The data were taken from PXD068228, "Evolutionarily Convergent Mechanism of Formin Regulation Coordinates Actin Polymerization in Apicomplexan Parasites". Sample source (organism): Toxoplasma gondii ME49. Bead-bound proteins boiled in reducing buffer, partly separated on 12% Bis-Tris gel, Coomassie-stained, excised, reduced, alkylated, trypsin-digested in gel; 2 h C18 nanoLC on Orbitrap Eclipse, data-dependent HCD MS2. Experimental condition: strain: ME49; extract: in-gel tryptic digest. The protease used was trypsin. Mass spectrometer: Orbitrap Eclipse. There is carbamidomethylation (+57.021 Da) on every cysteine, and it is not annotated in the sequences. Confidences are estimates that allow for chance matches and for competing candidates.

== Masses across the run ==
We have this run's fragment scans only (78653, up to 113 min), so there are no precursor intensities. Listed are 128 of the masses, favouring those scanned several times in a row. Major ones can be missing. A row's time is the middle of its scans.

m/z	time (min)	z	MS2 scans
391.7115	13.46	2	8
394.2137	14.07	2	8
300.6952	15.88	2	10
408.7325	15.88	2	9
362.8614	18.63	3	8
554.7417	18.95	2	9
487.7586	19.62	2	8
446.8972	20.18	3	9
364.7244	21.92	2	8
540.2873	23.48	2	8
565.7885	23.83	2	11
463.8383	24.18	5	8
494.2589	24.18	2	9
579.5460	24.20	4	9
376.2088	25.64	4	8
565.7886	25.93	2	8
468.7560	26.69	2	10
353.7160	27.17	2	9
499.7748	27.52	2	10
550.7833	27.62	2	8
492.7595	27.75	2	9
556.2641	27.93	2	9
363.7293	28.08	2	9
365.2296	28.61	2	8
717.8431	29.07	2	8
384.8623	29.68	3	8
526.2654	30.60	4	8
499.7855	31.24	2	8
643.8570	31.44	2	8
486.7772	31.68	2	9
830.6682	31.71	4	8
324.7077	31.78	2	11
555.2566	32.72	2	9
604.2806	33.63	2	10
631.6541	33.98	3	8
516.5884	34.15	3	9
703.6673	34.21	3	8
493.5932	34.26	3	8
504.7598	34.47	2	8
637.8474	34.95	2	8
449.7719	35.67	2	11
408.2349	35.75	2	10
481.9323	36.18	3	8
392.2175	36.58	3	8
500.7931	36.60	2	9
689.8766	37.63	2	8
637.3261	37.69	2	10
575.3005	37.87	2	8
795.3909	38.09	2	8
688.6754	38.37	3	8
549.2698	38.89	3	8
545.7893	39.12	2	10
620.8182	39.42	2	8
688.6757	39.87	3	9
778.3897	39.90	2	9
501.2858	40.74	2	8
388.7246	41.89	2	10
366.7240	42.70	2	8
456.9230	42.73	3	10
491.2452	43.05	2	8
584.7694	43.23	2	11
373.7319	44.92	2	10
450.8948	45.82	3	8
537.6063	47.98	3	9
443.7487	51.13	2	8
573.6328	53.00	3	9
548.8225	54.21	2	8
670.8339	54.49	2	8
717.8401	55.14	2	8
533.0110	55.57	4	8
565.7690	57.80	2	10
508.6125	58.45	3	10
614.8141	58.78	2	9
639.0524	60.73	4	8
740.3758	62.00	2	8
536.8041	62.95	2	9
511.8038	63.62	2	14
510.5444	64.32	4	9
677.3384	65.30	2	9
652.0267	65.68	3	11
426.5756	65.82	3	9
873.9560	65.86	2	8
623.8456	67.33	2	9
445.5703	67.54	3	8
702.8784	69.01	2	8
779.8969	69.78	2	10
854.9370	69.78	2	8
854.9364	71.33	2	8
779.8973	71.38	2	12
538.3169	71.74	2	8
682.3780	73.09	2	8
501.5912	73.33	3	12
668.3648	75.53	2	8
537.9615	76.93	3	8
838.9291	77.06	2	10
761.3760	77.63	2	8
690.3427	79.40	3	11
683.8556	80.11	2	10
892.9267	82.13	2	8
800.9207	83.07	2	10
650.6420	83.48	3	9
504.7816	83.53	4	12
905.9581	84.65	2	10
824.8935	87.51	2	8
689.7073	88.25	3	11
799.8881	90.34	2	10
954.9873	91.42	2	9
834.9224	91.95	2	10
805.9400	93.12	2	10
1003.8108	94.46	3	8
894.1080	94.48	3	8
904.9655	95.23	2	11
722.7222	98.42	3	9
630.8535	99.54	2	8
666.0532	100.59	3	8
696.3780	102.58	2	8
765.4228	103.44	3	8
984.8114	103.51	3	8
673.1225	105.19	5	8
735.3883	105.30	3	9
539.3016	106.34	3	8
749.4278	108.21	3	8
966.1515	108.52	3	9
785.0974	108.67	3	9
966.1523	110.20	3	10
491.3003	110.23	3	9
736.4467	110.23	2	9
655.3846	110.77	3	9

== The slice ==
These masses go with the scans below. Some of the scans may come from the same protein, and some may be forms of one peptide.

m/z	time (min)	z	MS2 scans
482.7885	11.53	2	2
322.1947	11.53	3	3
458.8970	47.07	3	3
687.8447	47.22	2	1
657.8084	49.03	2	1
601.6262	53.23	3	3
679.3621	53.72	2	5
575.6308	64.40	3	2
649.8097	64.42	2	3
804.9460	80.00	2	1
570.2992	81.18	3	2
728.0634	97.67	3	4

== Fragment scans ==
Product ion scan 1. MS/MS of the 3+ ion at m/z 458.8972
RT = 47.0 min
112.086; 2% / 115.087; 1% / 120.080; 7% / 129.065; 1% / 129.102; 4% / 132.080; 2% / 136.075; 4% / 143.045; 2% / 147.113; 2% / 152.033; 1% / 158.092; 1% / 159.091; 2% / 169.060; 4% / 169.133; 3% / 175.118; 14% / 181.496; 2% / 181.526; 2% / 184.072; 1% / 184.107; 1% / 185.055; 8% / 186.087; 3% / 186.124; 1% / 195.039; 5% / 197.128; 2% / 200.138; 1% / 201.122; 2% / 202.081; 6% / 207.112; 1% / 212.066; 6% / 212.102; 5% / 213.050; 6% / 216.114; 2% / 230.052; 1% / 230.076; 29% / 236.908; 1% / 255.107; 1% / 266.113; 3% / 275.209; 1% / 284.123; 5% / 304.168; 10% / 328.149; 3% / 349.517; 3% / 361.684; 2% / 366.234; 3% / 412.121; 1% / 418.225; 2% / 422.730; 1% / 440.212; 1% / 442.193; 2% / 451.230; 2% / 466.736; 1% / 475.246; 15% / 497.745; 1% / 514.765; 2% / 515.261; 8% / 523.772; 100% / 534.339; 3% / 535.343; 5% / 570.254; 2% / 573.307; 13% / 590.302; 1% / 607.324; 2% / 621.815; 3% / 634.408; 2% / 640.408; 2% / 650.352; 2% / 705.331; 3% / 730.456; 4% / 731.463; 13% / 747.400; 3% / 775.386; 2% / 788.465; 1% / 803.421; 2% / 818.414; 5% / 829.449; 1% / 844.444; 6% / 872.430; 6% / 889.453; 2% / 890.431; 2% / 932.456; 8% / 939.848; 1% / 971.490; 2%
Shortlist:
1. DNVPNIDRFER [confident, 99%]
Source protein: K Homology domain-containing protein (TGRH88_030080, A0A7J6K9D9)
Peak labels: [(523.772, "y_8^2"), (230.076, "b_2"), (475.246, "y_7^2"), (175.118, "y_1"), (573.307, "y_9^2"), (304.168, "y_4^2"), (515.261, "y_8-NH3^2"), (932.456, "y_7-NH3"), (120.080, "Imm-F"), (212.066, "b_2-H2O"), (202.081, "a_2"), (213.050, "b_2-NH3"), (212.102, "PN internal"), (818.414, "y_6-NH3"), (705.331, "y_5-NH3"), (621.815, "y_10-NH3^2"), (169.133, "VP-CO internal"), (349.517, "y_8^3"), (451.230, "y_3"), (418.225, "y_6^2"), (361.684, "y_5^2"), (514.765, "y_8-H2O^2"), (607.324, "y_4"), (197.128, "VP internal"), (112.086, "Imm-R-NH3"), (440.212, "PNID internal"), (158.092, "y_1-NH3"), (590.302, "y_4-NH3"), (466.736, "y_7-NH3^2"), (184.107, "PN-CO internal")]

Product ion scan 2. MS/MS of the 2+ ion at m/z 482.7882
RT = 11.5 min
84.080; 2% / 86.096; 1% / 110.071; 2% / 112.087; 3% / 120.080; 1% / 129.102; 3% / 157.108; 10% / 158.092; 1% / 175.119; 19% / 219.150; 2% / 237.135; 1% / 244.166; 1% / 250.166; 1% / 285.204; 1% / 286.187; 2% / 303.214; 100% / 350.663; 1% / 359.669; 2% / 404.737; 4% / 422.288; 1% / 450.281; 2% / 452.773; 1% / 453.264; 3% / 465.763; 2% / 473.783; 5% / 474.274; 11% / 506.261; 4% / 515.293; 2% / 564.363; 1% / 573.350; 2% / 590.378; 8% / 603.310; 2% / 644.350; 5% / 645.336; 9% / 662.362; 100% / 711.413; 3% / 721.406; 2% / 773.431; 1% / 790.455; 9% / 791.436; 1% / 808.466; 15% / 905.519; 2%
Shortlist:
1. RPPVPDKR [confident, 99%]
Source protein: K Homology domain-containing protein (TGRH88_030080, A0A7J6K9D9)
Peak labels: [(303.214, "y_2"), (662.362, "b_6"), (175.119, "y_1"), (808.466, "y_7"), (474.274, "parent-NH3^2"), (157.108, "y_1-H2O"), (790.455, "b_7"), (645.336, "b_6-NH3"), (473.783, "parent-H2O^2"), (644.350, "b_6-H2O"), (404.737, "y_7^2"), (506.261, "PPVPD internal"), (711.413, "y_6"), (112.087, "Imm-R-NH3"), (84.080, "Imm-K-NH3"), (450.281, "b_4"), (286.187, "y_2-NH3"), (515.293, "y_4"), (422.288, "a_4"), (773.431, "b_7-NH3"), (285.204, "y_2-H2O"), (791.436, "y_7-NH3"), (237.135, "b_2-NH3"), (158.092, "y_1-NH3")]

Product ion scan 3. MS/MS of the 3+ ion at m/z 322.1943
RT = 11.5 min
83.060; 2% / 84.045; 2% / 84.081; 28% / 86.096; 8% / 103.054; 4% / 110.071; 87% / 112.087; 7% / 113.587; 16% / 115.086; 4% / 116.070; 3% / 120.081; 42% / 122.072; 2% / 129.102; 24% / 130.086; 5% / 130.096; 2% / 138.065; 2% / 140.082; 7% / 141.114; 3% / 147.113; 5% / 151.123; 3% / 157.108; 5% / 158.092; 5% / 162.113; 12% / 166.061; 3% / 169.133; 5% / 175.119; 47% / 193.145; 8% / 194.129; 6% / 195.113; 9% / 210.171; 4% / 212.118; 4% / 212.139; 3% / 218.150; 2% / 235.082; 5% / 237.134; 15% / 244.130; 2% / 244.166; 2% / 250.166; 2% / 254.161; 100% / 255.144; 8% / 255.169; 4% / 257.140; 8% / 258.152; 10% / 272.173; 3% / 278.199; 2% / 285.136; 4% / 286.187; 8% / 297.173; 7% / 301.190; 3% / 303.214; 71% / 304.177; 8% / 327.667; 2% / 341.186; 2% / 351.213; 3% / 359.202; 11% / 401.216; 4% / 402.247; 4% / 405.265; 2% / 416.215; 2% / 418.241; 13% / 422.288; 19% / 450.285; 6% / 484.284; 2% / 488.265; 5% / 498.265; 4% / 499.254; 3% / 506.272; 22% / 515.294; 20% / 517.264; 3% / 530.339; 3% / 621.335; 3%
The same neutral mass as scan 2, in a different charge state and at about the same time. Recurring here: that scan's b_4, y_1, y_2 and y_4.
Shortlist:
1. RPPVPDKR [confident, 99%]
Source protein: K Homology domain-containing protein (TGRH88_030080, A0A7J6K9D9)
Peak labels: [(254.161, "b_2"), (303.214, "y_2"), (175.119, "y_1"), (84.081, "Imm-K-NH3"), (515.294, "y_4"), (422.288, "a_4"), (237.134, "b_2-NH3"), (418.241, "y_3"), (258.152, "y_4^2"), (195.113, "PP internal"), (286.187, "y_2-NH3"), (112.087, "Imm-R-NH3"), (450.285, "b_4"), (158.092, "y_1-NH3"), (157.108, "y_1-H2O"), (401.216, "y_3-NH3"), (498.265, "y_4-NH3"), (351.213, "b_3"), (244.130, "DK internal")]

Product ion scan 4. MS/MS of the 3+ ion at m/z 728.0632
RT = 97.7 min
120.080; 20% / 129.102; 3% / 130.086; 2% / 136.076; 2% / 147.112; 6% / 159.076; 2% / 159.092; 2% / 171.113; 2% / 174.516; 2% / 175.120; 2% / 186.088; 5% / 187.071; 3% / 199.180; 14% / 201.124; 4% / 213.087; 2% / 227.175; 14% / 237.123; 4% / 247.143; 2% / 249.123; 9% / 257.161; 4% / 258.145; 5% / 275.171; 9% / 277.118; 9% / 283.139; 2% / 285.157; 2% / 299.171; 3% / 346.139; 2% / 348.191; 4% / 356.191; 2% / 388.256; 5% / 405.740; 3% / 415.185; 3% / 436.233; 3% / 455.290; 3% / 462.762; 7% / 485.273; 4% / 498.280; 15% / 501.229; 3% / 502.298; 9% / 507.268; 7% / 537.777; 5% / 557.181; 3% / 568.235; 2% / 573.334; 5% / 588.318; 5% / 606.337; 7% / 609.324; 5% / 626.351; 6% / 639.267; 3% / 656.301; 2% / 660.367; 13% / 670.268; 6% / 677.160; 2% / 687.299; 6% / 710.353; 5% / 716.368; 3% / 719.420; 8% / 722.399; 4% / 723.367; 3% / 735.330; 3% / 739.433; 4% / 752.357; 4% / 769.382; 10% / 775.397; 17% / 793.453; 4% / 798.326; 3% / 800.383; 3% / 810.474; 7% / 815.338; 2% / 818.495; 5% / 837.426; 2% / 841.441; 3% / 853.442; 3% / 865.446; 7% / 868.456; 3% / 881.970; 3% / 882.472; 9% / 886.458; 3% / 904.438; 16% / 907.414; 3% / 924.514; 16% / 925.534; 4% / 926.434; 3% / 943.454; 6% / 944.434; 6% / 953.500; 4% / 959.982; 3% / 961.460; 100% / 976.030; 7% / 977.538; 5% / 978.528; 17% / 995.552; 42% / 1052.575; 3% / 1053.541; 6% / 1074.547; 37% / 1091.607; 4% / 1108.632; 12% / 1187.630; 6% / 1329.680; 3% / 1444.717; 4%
Shortlist:
1. LLIDNGLANALIGEDSANIQK [confident, 99%]
Source protein: K Homology domain-containing protein (TGRH88_030080, A0A7J6K9D9)
Peak labels: [(961.460, "y_9"), (995.552, "b_10"), (1074.547, "y_10"), (775.397, "y_7"), (978.528, "b_10-NH3"), (904.438, "y_8"), (924.514, "b_9"), (227.175, "b_2"), (199.180, "a_2"), (660.367, "y_6"), (1108.632, "b_11"), (275.171, "y_2"), (502.298, "y_4"), (810.474, "b_8"), (1187.630, "y_11"), (943.454, "y_9-H2O"), (147.112, "y_1"), (944.434, "y_9-NH3"), (626.351, "b_6"), (388.256, "y_3"), (537.777, "y_10^2"), (186.088, "AN internal"), (258.145, "y_2-NH3"), (573.334, "y_5"), (609.324, "b_6-NH3"), (977.538, "b_10-H2O"), (1091.607, "b_11-NH3"), (739.433, "b_7"), (485.273, "y_4-NH3"), (793.453, "b_8-NH3"), (257.161, "y_2-H2O"), (129.102, "y_1-H2O"), (299.171, "LAN internal"), (187.071, "GE internal"), (415.185, "IGED internal"), (455.290, "b_4"), (356.191, "NIQ internal"), (130.086, "y_1-NH3"), (171.113, "GL internal"), (285.157, "NGL internal"), (159.076, "SA internal")]
Probably co-isolated: DGSLNYIDENDEVLVAGFGR/3 at m/z 728.35, with y_1 175.120, y_4 436.233, y_5 507.268, y_6 606.337, y_7 719.420

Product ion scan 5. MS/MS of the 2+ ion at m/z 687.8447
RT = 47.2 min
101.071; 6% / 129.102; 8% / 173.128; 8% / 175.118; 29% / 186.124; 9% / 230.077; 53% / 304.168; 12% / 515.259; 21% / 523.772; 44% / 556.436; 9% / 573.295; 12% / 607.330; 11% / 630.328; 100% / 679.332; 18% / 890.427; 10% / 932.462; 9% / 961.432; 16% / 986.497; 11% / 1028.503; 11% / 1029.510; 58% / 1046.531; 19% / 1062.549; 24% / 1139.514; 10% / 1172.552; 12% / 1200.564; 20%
The same neutral mass as scan 1, in a different charge state and at about the same time. Recurring here: scan 1's b_2, y_1, y_4 and y_8^2.
Shortlist:
1. DNVPNIDRFER [confident, 98%]
Source protein: K Homology domain-containing protein (TGRH88_030080, A0A7J6K9D9)
Peak labels: [(630.328, "y_10^2"), (1029.510, "y_8-NH3"), (230.077, "b_2"), (523.772, "y_8^2"), (175.118, "y_1"), (515.259, "y_8-NH3^2"), (1200.564, "b_10"), (1046.531, "y_8"), (679.332, "parent-NH3^2"), (607.330, "y_4"), (932.462, "y_7-NH3")]

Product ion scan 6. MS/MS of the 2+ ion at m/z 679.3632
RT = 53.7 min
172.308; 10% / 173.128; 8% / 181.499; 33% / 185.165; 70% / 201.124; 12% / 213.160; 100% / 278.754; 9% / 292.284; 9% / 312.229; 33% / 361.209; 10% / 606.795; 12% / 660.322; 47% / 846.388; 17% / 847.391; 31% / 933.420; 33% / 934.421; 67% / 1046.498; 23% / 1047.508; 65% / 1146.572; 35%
Shortlist:
1. VLVLSGEPSDVDK [confident, 99%]
Source protein: K Homology domain-containing protein (TGRH88_030080, A0A7J6K9D9)
Peak labels: [(213.160, "b_2"), (185.165, "a_2"), (660.322, "y_6"), (312.229, "b_3"), (933.420, "y_9"), (1046.498, "y_10"), (846.388, "y_8"), (201.124, "LS internal"), (361.209, "y_3"), (173.128, "LS-CO internal")]

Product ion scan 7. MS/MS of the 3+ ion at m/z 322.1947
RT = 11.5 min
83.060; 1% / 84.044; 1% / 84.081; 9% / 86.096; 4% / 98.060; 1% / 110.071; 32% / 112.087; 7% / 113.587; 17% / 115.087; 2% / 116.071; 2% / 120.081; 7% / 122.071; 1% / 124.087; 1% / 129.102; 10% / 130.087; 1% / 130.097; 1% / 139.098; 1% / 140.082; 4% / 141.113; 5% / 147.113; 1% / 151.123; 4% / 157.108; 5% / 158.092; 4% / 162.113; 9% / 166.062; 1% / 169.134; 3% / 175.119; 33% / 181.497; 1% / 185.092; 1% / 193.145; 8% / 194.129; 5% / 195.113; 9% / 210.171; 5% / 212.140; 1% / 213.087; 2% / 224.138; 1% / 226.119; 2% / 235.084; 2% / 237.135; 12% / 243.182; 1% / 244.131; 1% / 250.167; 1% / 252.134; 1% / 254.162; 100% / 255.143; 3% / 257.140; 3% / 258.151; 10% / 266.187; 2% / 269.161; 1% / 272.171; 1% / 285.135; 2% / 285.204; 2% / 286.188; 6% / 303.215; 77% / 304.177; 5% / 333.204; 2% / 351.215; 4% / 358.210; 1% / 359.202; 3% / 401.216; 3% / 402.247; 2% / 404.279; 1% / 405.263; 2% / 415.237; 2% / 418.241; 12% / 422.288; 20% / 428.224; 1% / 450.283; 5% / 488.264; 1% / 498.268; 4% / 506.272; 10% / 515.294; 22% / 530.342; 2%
Same neutral mass as scan 2, in a different charge state and at about the same time. Recurring here: scan 2's b_4, y_1, y_2 and y_4.
Shortlist:
1. RPPVPDKR [confident, 99%]
Source protein: K Homology domain-containing protein (TGRH88_030080, A0A7J6K9D9)
Peak labels: [(254.162, "b_2"), (303.215, "y_2"), (175.119, "y_1"), (515.294, "y_4"), (422.288, "a_4"), (237.135, "b_2-NH3"), (418.241, "y_3"), (258.151, "y_4^2"), (84.081, "Imm-K-NH3"), (195.113, "PP internal"), (112.087, "Imm-R-NH3"), (286.188, "y_2-NH3"), (450.283, "b_4"), (157.108, "y_1-H2O"), (351.215, "b_3"), (498.268, "y_4-NH3"), (158.092, "y_1-NH3"), (401.216, "y_3-NH3"), (213.087, "PD internal"), (285.204, "y_2-H2O"), (333.204, "b_3-H2O"), (185.092, "PD-CO internal"), (244.131, "DK internal")]

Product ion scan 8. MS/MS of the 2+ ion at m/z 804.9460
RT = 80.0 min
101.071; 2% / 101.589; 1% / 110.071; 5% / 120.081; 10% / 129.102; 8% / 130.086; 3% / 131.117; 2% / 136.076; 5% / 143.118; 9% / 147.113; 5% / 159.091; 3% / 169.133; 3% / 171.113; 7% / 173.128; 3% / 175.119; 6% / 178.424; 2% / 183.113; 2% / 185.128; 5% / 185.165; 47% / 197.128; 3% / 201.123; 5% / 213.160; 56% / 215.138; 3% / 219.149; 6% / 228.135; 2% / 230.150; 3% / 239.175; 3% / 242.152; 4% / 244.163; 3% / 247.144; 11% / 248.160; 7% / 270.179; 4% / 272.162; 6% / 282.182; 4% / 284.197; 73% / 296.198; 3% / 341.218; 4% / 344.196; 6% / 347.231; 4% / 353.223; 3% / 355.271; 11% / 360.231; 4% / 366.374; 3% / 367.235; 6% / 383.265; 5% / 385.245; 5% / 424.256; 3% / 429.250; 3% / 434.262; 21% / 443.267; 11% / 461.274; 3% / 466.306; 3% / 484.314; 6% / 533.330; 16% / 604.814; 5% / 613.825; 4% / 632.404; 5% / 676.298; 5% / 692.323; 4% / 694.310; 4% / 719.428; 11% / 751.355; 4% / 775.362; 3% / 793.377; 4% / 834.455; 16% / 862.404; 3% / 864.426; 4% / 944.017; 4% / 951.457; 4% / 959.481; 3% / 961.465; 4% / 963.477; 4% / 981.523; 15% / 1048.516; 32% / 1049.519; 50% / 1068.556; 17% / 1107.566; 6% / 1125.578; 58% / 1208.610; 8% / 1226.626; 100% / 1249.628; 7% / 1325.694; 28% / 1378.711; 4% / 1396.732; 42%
Shortlist:
1. VIAVTGSFDSVVSVTK [confident, 99%]
Source protein: K Homology domain-containing protein (TGRH88_030080, A0A7J6K9D9)
Peak labels: [(1226.626, "y_12"), (284.197, "b_3"), (1125.578, "y_11"), (213.160, "b_2"), (185.165, "a_2"), (1396.732, "y_14"), (1325.694, "y_13"), (434.262, "y_4"), (1068.556, "y_10"), (834.455, "y_8"), (533.330, "y_5"), (981.523, "y_9"), (355.271, "a_4"), (719.428, "y_7"), (120.081, "Imm-F"), (143.118, "AV-CO internal"), (129.102, "y_1-H2O"), (1208.610, "y_12-H2O"), (248.160, "y_2"), (171.113, "AV internal"), (1107.566, "y_11-H2O"), (272.162, "AVT internal"), (484.314, "b_5"), (604.814, "y_12-H2O^2"), (383.265, "b_4"), (201.123, "VT internal"), (147.113, "y_1"), (185.128, "IA internal"), (632.404, "y_6"), (385.245, "IAVT internal"), (1378.711, "y_14-H2O"), (347.231, "y_3"), (959.481, "b_10-H2O"), (130.086, "y_1-NH3"), (173.128, "VT-CO internal"), (466.306, "b_5-H2O"), (230.150, "y_2-H2O"), (183.113, "VT-H2O internal")]

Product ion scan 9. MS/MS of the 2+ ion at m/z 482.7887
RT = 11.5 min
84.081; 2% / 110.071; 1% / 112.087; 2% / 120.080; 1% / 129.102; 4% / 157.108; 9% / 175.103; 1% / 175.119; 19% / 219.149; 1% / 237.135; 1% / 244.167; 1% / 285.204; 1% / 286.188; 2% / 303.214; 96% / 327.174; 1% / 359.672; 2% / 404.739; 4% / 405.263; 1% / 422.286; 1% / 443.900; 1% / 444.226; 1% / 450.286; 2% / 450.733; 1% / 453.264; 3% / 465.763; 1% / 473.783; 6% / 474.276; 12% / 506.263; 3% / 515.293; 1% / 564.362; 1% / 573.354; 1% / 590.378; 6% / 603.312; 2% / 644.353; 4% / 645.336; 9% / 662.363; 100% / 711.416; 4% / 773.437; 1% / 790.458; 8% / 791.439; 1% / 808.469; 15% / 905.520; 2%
Same neutral mass as scan 7, at another charge and at about the same time. Recurring here: that scan's b_4, y_1, y_2 and y_4.
Shortlist:
1. RPPVPDKR [confident, 99%]
Source protein: K Homology domain-containing protein (TGRH88_030080, A0A7J6K9D9)
Peak labels: [(662.363, "b_6"), (303.214, "y_2"), (175.119, "y_1"), (808.469, "y_7"), (474.276, "parent-NH3^2"), (645.336, "b_6-NH3"), (157.108, "y_1-H2O"), (790.458, "b_7"), (473.783, "parent-H2O^2"), (404.739, "y_7^2"), (644.353, "b_6-H2O"), (711.416, "y_6"), (506.263, "PPVPD internal"), (286.188, "y_2-NH3"), (450.286, "b_4"), (84.081, "Imm-K-NH3"), (112.087, "Imm-R-NH3"), (515.293, "y_4"), (773.437, "b_7-NH3"), (791.439, "y_7-NH3"), (422.286, "a_4"), (237.135, "b_2-NH3"), (285.204, "y_2-H2O")]

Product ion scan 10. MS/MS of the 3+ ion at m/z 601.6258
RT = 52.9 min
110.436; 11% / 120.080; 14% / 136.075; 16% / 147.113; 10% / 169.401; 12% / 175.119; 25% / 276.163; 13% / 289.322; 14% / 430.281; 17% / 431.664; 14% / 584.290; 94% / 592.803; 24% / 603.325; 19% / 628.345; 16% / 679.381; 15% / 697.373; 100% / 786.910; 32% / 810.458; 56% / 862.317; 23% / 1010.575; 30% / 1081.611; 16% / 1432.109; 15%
Shortlist:
1. MCASNSAASLIIGTGGHR [probable, 90%]
Source protein: K Homology domain-containing protein (TGRH88_030080, A0A7J6K9D9)
Peak labels: [(697.373, "y_7"), (584.290, "y_6"), (810.458, "y_8"), (1010.575, "y_10"), (175.119, "y_1"), (862.317, "b_9-H2O"), (1081.611, "y_11")]

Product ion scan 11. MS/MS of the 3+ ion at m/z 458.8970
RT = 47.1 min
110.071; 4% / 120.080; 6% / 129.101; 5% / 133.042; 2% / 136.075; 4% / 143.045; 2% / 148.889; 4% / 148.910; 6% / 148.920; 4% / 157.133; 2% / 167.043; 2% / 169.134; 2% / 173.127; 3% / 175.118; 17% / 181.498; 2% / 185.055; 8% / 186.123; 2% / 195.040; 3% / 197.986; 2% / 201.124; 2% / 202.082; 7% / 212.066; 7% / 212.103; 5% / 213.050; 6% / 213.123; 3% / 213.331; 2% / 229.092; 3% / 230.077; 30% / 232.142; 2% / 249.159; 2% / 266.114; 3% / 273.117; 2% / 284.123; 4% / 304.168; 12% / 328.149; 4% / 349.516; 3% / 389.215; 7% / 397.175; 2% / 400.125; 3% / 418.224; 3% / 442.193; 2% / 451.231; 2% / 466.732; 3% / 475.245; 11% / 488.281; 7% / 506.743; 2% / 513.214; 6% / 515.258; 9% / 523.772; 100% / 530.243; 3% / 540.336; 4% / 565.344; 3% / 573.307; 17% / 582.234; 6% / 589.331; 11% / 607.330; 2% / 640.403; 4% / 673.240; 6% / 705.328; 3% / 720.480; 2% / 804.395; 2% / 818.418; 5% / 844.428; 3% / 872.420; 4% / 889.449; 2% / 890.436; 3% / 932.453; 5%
Same precursor as scan 1 and at about the same time. Recurring here: that scan's y_3, y_4, y_4^2, y_6^2, y_7^2, y_8^2, y_8^3 and y_9^2.
Shortlist:
1. DNVPNIDRFER [confident, 99%]
Source protein: K Homology domain-containing protein (TGRH88_030080, A0A7J6K9D9)
Peak labels: [(523.772, "y_8^2"), (230.077, "b_2"), (573.307, "y_9^2"), (175.118, "y_1"), (304.168, "y_4^2"), (475.245, "y_7^2"), (515.258, "y_8-NH3^2"), (212.066, "b_2-H2O"), (202.082, "a_2"), (120.080, "Imm-F"), (213.050, "b_2-NH3"), (932.453, "y_7-NH3"), (212.103, "PN internal"), (818.418, "y_6-NH3"), (705.328, "y_5-NH3"), (466.732, "y_7-NH3^2"), (349.516, "y_8^3"), (418.224, "y_6^2"), (451.231, "y_3"), (607.330, "y_4")]

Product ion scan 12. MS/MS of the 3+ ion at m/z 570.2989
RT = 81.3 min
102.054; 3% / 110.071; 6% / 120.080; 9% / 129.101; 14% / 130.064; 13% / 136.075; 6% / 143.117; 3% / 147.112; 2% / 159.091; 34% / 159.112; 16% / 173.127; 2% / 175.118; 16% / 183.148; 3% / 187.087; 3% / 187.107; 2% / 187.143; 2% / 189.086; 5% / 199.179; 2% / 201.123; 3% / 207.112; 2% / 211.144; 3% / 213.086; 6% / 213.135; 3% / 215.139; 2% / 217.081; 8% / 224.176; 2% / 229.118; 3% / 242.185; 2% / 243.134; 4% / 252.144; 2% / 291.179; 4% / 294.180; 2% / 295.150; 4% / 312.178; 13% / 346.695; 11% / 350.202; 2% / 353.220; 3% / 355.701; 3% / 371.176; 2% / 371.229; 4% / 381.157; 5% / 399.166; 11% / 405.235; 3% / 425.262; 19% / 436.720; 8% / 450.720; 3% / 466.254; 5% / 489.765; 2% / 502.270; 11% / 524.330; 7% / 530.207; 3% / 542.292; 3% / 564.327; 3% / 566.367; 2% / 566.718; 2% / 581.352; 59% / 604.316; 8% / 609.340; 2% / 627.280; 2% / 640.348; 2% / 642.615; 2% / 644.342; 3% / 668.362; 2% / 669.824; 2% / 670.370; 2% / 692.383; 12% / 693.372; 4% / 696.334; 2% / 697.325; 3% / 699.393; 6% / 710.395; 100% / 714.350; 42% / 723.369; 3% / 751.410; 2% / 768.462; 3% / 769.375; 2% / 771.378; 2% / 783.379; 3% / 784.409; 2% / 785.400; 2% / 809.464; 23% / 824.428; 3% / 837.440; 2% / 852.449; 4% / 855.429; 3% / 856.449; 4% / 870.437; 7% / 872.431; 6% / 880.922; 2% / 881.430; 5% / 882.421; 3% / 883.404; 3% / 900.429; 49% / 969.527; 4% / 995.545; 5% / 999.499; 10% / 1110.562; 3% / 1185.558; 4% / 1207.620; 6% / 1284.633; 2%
Shortlist:
1. KLEMPDWVEGVIHR [confident, 99%]
Source protein: K Homology domain-containing protein (TGRH88_030080, A0A7J6K9D9)
Peak labels: [(710.395, "y_6"), (581.352, "y_5"), (900.429, "b_7"), (714.350, "b_6"), (159.091, "Imm-W"), (809.464, "y_7"), (425.262, "y_3"), (175.118, "y_1"), (312.178, "y_2"), (692.383, "y_6-H2O"), (399.166, "PDW internal"), (346.695, "y_6-H2O^2"), (502.270, "b_4"), (999.499, "b_8"), (604.316, "y_10^2"), (524.330, "y_4"), (1207.620, "y_10"), (213.086, "PD internal"), (872.431, "a_7"), (110.071, "Imm-H"), (995.545, "y_8"), (243.134, "LE internal"), (291.179, "y_5^2"), (1185.558, "b_10"), (295.150, "y_2-NH3"), (371.229, "b_3"), (693.372, "y_6-NH3"), (102.054, "Imm-E"), (353.220, "b_3-H2O"), (355.701, "y_6^2"), (405.235, "y_7^2"), (697.325, "b_6-NH3"), (564.327, "y_5-NH3"), (882.421, "b_7-H2O"), (883.404, "b_7-NH3"), (229.118, "VE internal"), (213.135, "y_3^2"), (450.720, "b_7^2"), (1110.562, "y_9"), (201.123, "VE-CO internal"), (530.207, "MPDW internal"), (627.280, "PDWVE internal"), (489.765, "y_8-NH3^2"), (215.139, "LE-CO internal"), (242.185, "b_2"), (1284.633, "b_11"), (224.176, "b_2-H2O"), (696.334, "b_6-H2O")]

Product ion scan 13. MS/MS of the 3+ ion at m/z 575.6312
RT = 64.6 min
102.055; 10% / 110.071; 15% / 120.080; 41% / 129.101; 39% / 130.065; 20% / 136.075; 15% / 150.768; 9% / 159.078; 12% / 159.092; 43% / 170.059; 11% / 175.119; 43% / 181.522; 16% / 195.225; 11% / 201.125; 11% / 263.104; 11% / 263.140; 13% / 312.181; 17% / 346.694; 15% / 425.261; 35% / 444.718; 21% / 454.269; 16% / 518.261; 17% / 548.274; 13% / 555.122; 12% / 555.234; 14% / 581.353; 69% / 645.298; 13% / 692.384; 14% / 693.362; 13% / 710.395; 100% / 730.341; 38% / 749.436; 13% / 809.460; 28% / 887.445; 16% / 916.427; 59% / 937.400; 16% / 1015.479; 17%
Compared with scan 12, this peptide measures about 16.00 Da heavier. Shared peaks include scan 12's y_1, y_2, y_3, y_5, y_6 and y_7. Moved by the same mass: scan 12's b_4 to 518.261, b_6 to 730.341, b_7 to 916.427, b_8 to 1015.479.
Shortlist:
1. KLEM[+15.9949]PDWVEGVIHR [confident, 99%]
Source protein: K Homology domain-containing protein (TGRH88_030080, A0A7J6K9D9)
Peak labels: [(710.395, "y_6"), (581.353, "y_5"), (916.427, "b_7"), (175.119, "y_1"), (159.092, "Imm-W"), (730.341, "b_6"), (425.261, "y_3"), (809.460, "y_7"), (1015.479, "b_8"), (312.181, "y_2"), (518.261, "b_4"), (454.269, "b_4-CH4SO"), (346.694, "y_6-H2O^2"), (110.071, "Imm-H"), (692.384, "y_6-H2O"), (693.362, "y_6-NH3"), (102.055, "Imm-E")]

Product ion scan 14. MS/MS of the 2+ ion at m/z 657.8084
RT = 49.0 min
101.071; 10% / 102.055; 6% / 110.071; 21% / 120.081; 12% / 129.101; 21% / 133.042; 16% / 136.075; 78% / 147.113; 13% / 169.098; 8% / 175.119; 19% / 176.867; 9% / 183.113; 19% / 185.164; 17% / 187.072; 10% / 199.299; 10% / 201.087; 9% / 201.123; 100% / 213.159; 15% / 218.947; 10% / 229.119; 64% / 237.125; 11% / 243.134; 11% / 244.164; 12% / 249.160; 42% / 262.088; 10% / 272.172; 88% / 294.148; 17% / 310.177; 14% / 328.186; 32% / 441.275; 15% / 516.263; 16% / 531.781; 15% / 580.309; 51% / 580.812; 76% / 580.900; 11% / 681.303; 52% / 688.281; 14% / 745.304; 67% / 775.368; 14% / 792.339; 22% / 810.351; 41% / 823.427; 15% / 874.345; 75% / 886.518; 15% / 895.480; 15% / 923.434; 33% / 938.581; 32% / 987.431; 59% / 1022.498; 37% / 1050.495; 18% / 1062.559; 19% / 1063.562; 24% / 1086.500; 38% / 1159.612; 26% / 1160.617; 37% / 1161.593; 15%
Shortlist:
1. EVVLEGSCFM[+15.9949]K [confident, 99%]
Source protein: K Homology domain-containing protein (TGRH88_030080, A0A7J6K9D9)
Peak labels: [(201.123, "a_2"), (874.345, "y_7"), (745.304, "y_6"), (229.119, "b_2"), (987.431, "y_8"), (681.303, "y_6-CH4SO"), (810.351, "y_7-CH4SO"), (1086.500, "y_9"), (1022.498, "y_9-CH4SO"), (923.434, "y_8-CH4SO"), (328.186, "b_3"), (129.101, "y_1-H2O"), (294.148, "y_2"), (133.042, "Imm-C(cam)"), (441.275, "b_4"), (688.281, "y_5"), (310.177, "b_3-H2O"), (147.113, "y_1"), (120.081, "Imm-F"), (102.055, "a_1")]

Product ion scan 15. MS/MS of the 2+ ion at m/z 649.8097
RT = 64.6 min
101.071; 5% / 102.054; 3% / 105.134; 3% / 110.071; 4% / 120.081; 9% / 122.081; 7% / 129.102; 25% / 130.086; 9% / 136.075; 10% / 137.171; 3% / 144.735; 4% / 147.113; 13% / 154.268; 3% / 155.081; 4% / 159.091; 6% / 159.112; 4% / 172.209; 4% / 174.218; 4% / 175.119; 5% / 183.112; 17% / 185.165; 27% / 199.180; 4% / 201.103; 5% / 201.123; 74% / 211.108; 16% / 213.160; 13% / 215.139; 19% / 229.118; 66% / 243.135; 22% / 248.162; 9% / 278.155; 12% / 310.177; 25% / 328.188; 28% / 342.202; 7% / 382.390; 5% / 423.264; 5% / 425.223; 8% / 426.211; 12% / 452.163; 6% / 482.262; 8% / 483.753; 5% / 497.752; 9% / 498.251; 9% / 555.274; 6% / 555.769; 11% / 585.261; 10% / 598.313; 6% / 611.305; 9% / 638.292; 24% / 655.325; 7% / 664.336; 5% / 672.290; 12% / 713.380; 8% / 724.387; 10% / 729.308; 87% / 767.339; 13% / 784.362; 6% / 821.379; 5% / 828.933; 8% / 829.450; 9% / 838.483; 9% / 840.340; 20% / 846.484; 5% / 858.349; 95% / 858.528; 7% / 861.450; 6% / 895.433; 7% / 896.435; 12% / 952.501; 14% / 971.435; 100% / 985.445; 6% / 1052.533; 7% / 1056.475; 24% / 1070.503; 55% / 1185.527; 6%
Against scan 14, the neutral mass is about 16.00 Da lighter. The peaks in common include that scan's b_2, b_3 and y_1. Shifted by that mass: that scan's y_2 to 278.155, y_5 to 672.290, y_6 to 729.308, y_7 to 858.349, y_8 to 971.435.
Shortlist:
1. EVVLEGSCFMK [confident, 99%]
Source protein: K Homology domain-containing protein (TGRH88_030080, A0A7J6K9D9)
Peak labels: [(971.435, "y_8"), (858.349, "y_7"), (729.308, "y_6"), (201.123, "a_2"), (229.118, "b_2"), (1070.503, "y_9"), (328.188, "b_3"), (185.165, "VL-CO internal"), (129.102, "y_1-H2O"), (310.177, "b_3-H2O"), (243.135, "LE internal"), (840.340, "y_7-H2O"), (215.139, "LE-CO internal"), (211.108, "b_2-H2O"), (147.113, "y_1"), (213.160, "VL internal"), (278.155, "y_2"), (672.290, "y_5"), (130.086, "y_1-NH3"), (120.081, "Imm-F"), (425.223, "y_3"), (342.202, "VLE internal"), (452.163, "GSCF internal"), (423.264, "b_4-H2O"), (102.054, "a_1")]

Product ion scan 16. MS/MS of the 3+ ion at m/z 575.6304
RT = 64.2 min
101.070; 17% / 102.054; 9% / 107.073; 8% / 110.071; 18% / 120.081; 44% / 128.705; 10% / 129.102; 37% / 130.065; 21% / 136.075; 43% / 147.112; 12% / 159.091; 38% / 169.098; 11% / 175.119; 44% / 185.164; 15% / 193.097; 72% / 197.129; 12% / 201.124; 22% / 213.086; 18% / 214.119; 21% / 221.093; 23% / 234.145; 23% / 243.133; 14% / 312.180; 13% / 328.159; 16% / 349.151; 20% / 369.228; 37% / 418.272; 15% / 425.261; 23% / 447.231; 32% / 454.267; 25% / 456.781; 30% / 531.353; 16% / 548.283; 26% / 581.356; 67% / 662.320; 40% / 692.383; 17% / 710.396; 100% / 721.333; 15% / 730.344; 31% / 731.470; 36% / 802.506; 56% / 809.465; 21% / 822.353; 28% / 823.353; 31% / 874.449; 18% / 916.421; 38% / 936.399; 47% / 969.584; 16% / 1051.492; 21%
Same precursor as scan 13 and at about the same time. Recurring here: that scan's b_6, b_7, y_1, y_2, y_3, y_5, y_6 and y_7.
Shortlist:
1. KLEM[+15.9949]PDWVEGVIHR [confident, 99%]
Source protein: K Homology domain-containing protein (TGRH88_030080, A0A7J6K9D9)
Peak labels: [(710.396, "y_6"), (581.356, "y_5"), (175.119, "y_1"), (916.421, "b_7"), (159.091, "Imm-W"), (730.344, "b_6"), (454.267, "b_4-CH4SO"), (425.261, "y_3"), (809.465, "y_7"), (110.071, "Imm-H"), (692.383, "y_6-H2O"), (312.180, "y_2"), (102.054, "Imm-E")]

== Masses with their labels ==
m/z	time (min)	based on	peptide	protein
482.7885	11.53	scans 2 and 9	RPPVPDKR	K Homology domain-containing protein (A0A7J6K9D9)
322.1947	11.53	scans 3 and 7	RPPVPDKR	K Homology domain-containing protein (A0A7J6K9D9)
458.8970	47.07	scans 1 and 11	DNVPNIDRFER	K Homology domain-containing protein (A0A7J6K9D9)
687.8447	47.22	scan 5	DNVPNIDRFER	K Homology domain-containing protein (A0A7J6K9D9)
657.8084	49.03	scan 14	EVVLEGSCFM[+15.9949]K	K Homology domain-containing protein (A0A7J6K9D9)
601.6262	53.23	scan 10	MCASNSAASLIIGTGGHR	K Homology domain-containing protein (A0A7J6K9D9)
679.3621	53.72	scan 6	VLVLSGEPSDVDK	K Homology domain-containing protein (A0A7J6K9D9)
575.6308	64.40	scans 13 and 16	KLEM[+15.9949]PDWVEGVIHR	K Homology domain-containing protein (A0A7J6K9D9)
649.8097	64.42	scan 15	EVVLEGSCFMK	K Homology domain-containing protein (A0A7J6K9D9)
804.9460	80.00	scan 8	VIAVTGSFDSVVSVTK	K Homology domain-containing protein (A0A7J6K9D9)
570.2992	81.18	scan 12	KLEMPDWVEGVIHR	K Homology domain-containing protein (A0A7J6K9D9)
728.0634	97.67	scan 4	LLIDNGLANALIGEDSANIQK	K Homology domain-containing protein (A0A7J6K9D9)

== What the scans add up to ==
- Scans 1, 2, 3, 4, 5, 6, 7, 8, 9, 10, 11, 12, 13, 14, 15 and 16: 8 peptides of K Homology domain-containing protein (TGRH88_030080, A0A7J6K9D9). These scans cover residues 752-764, 790-807, 825-851, 876-889 and 899-938 of its 1275 residues.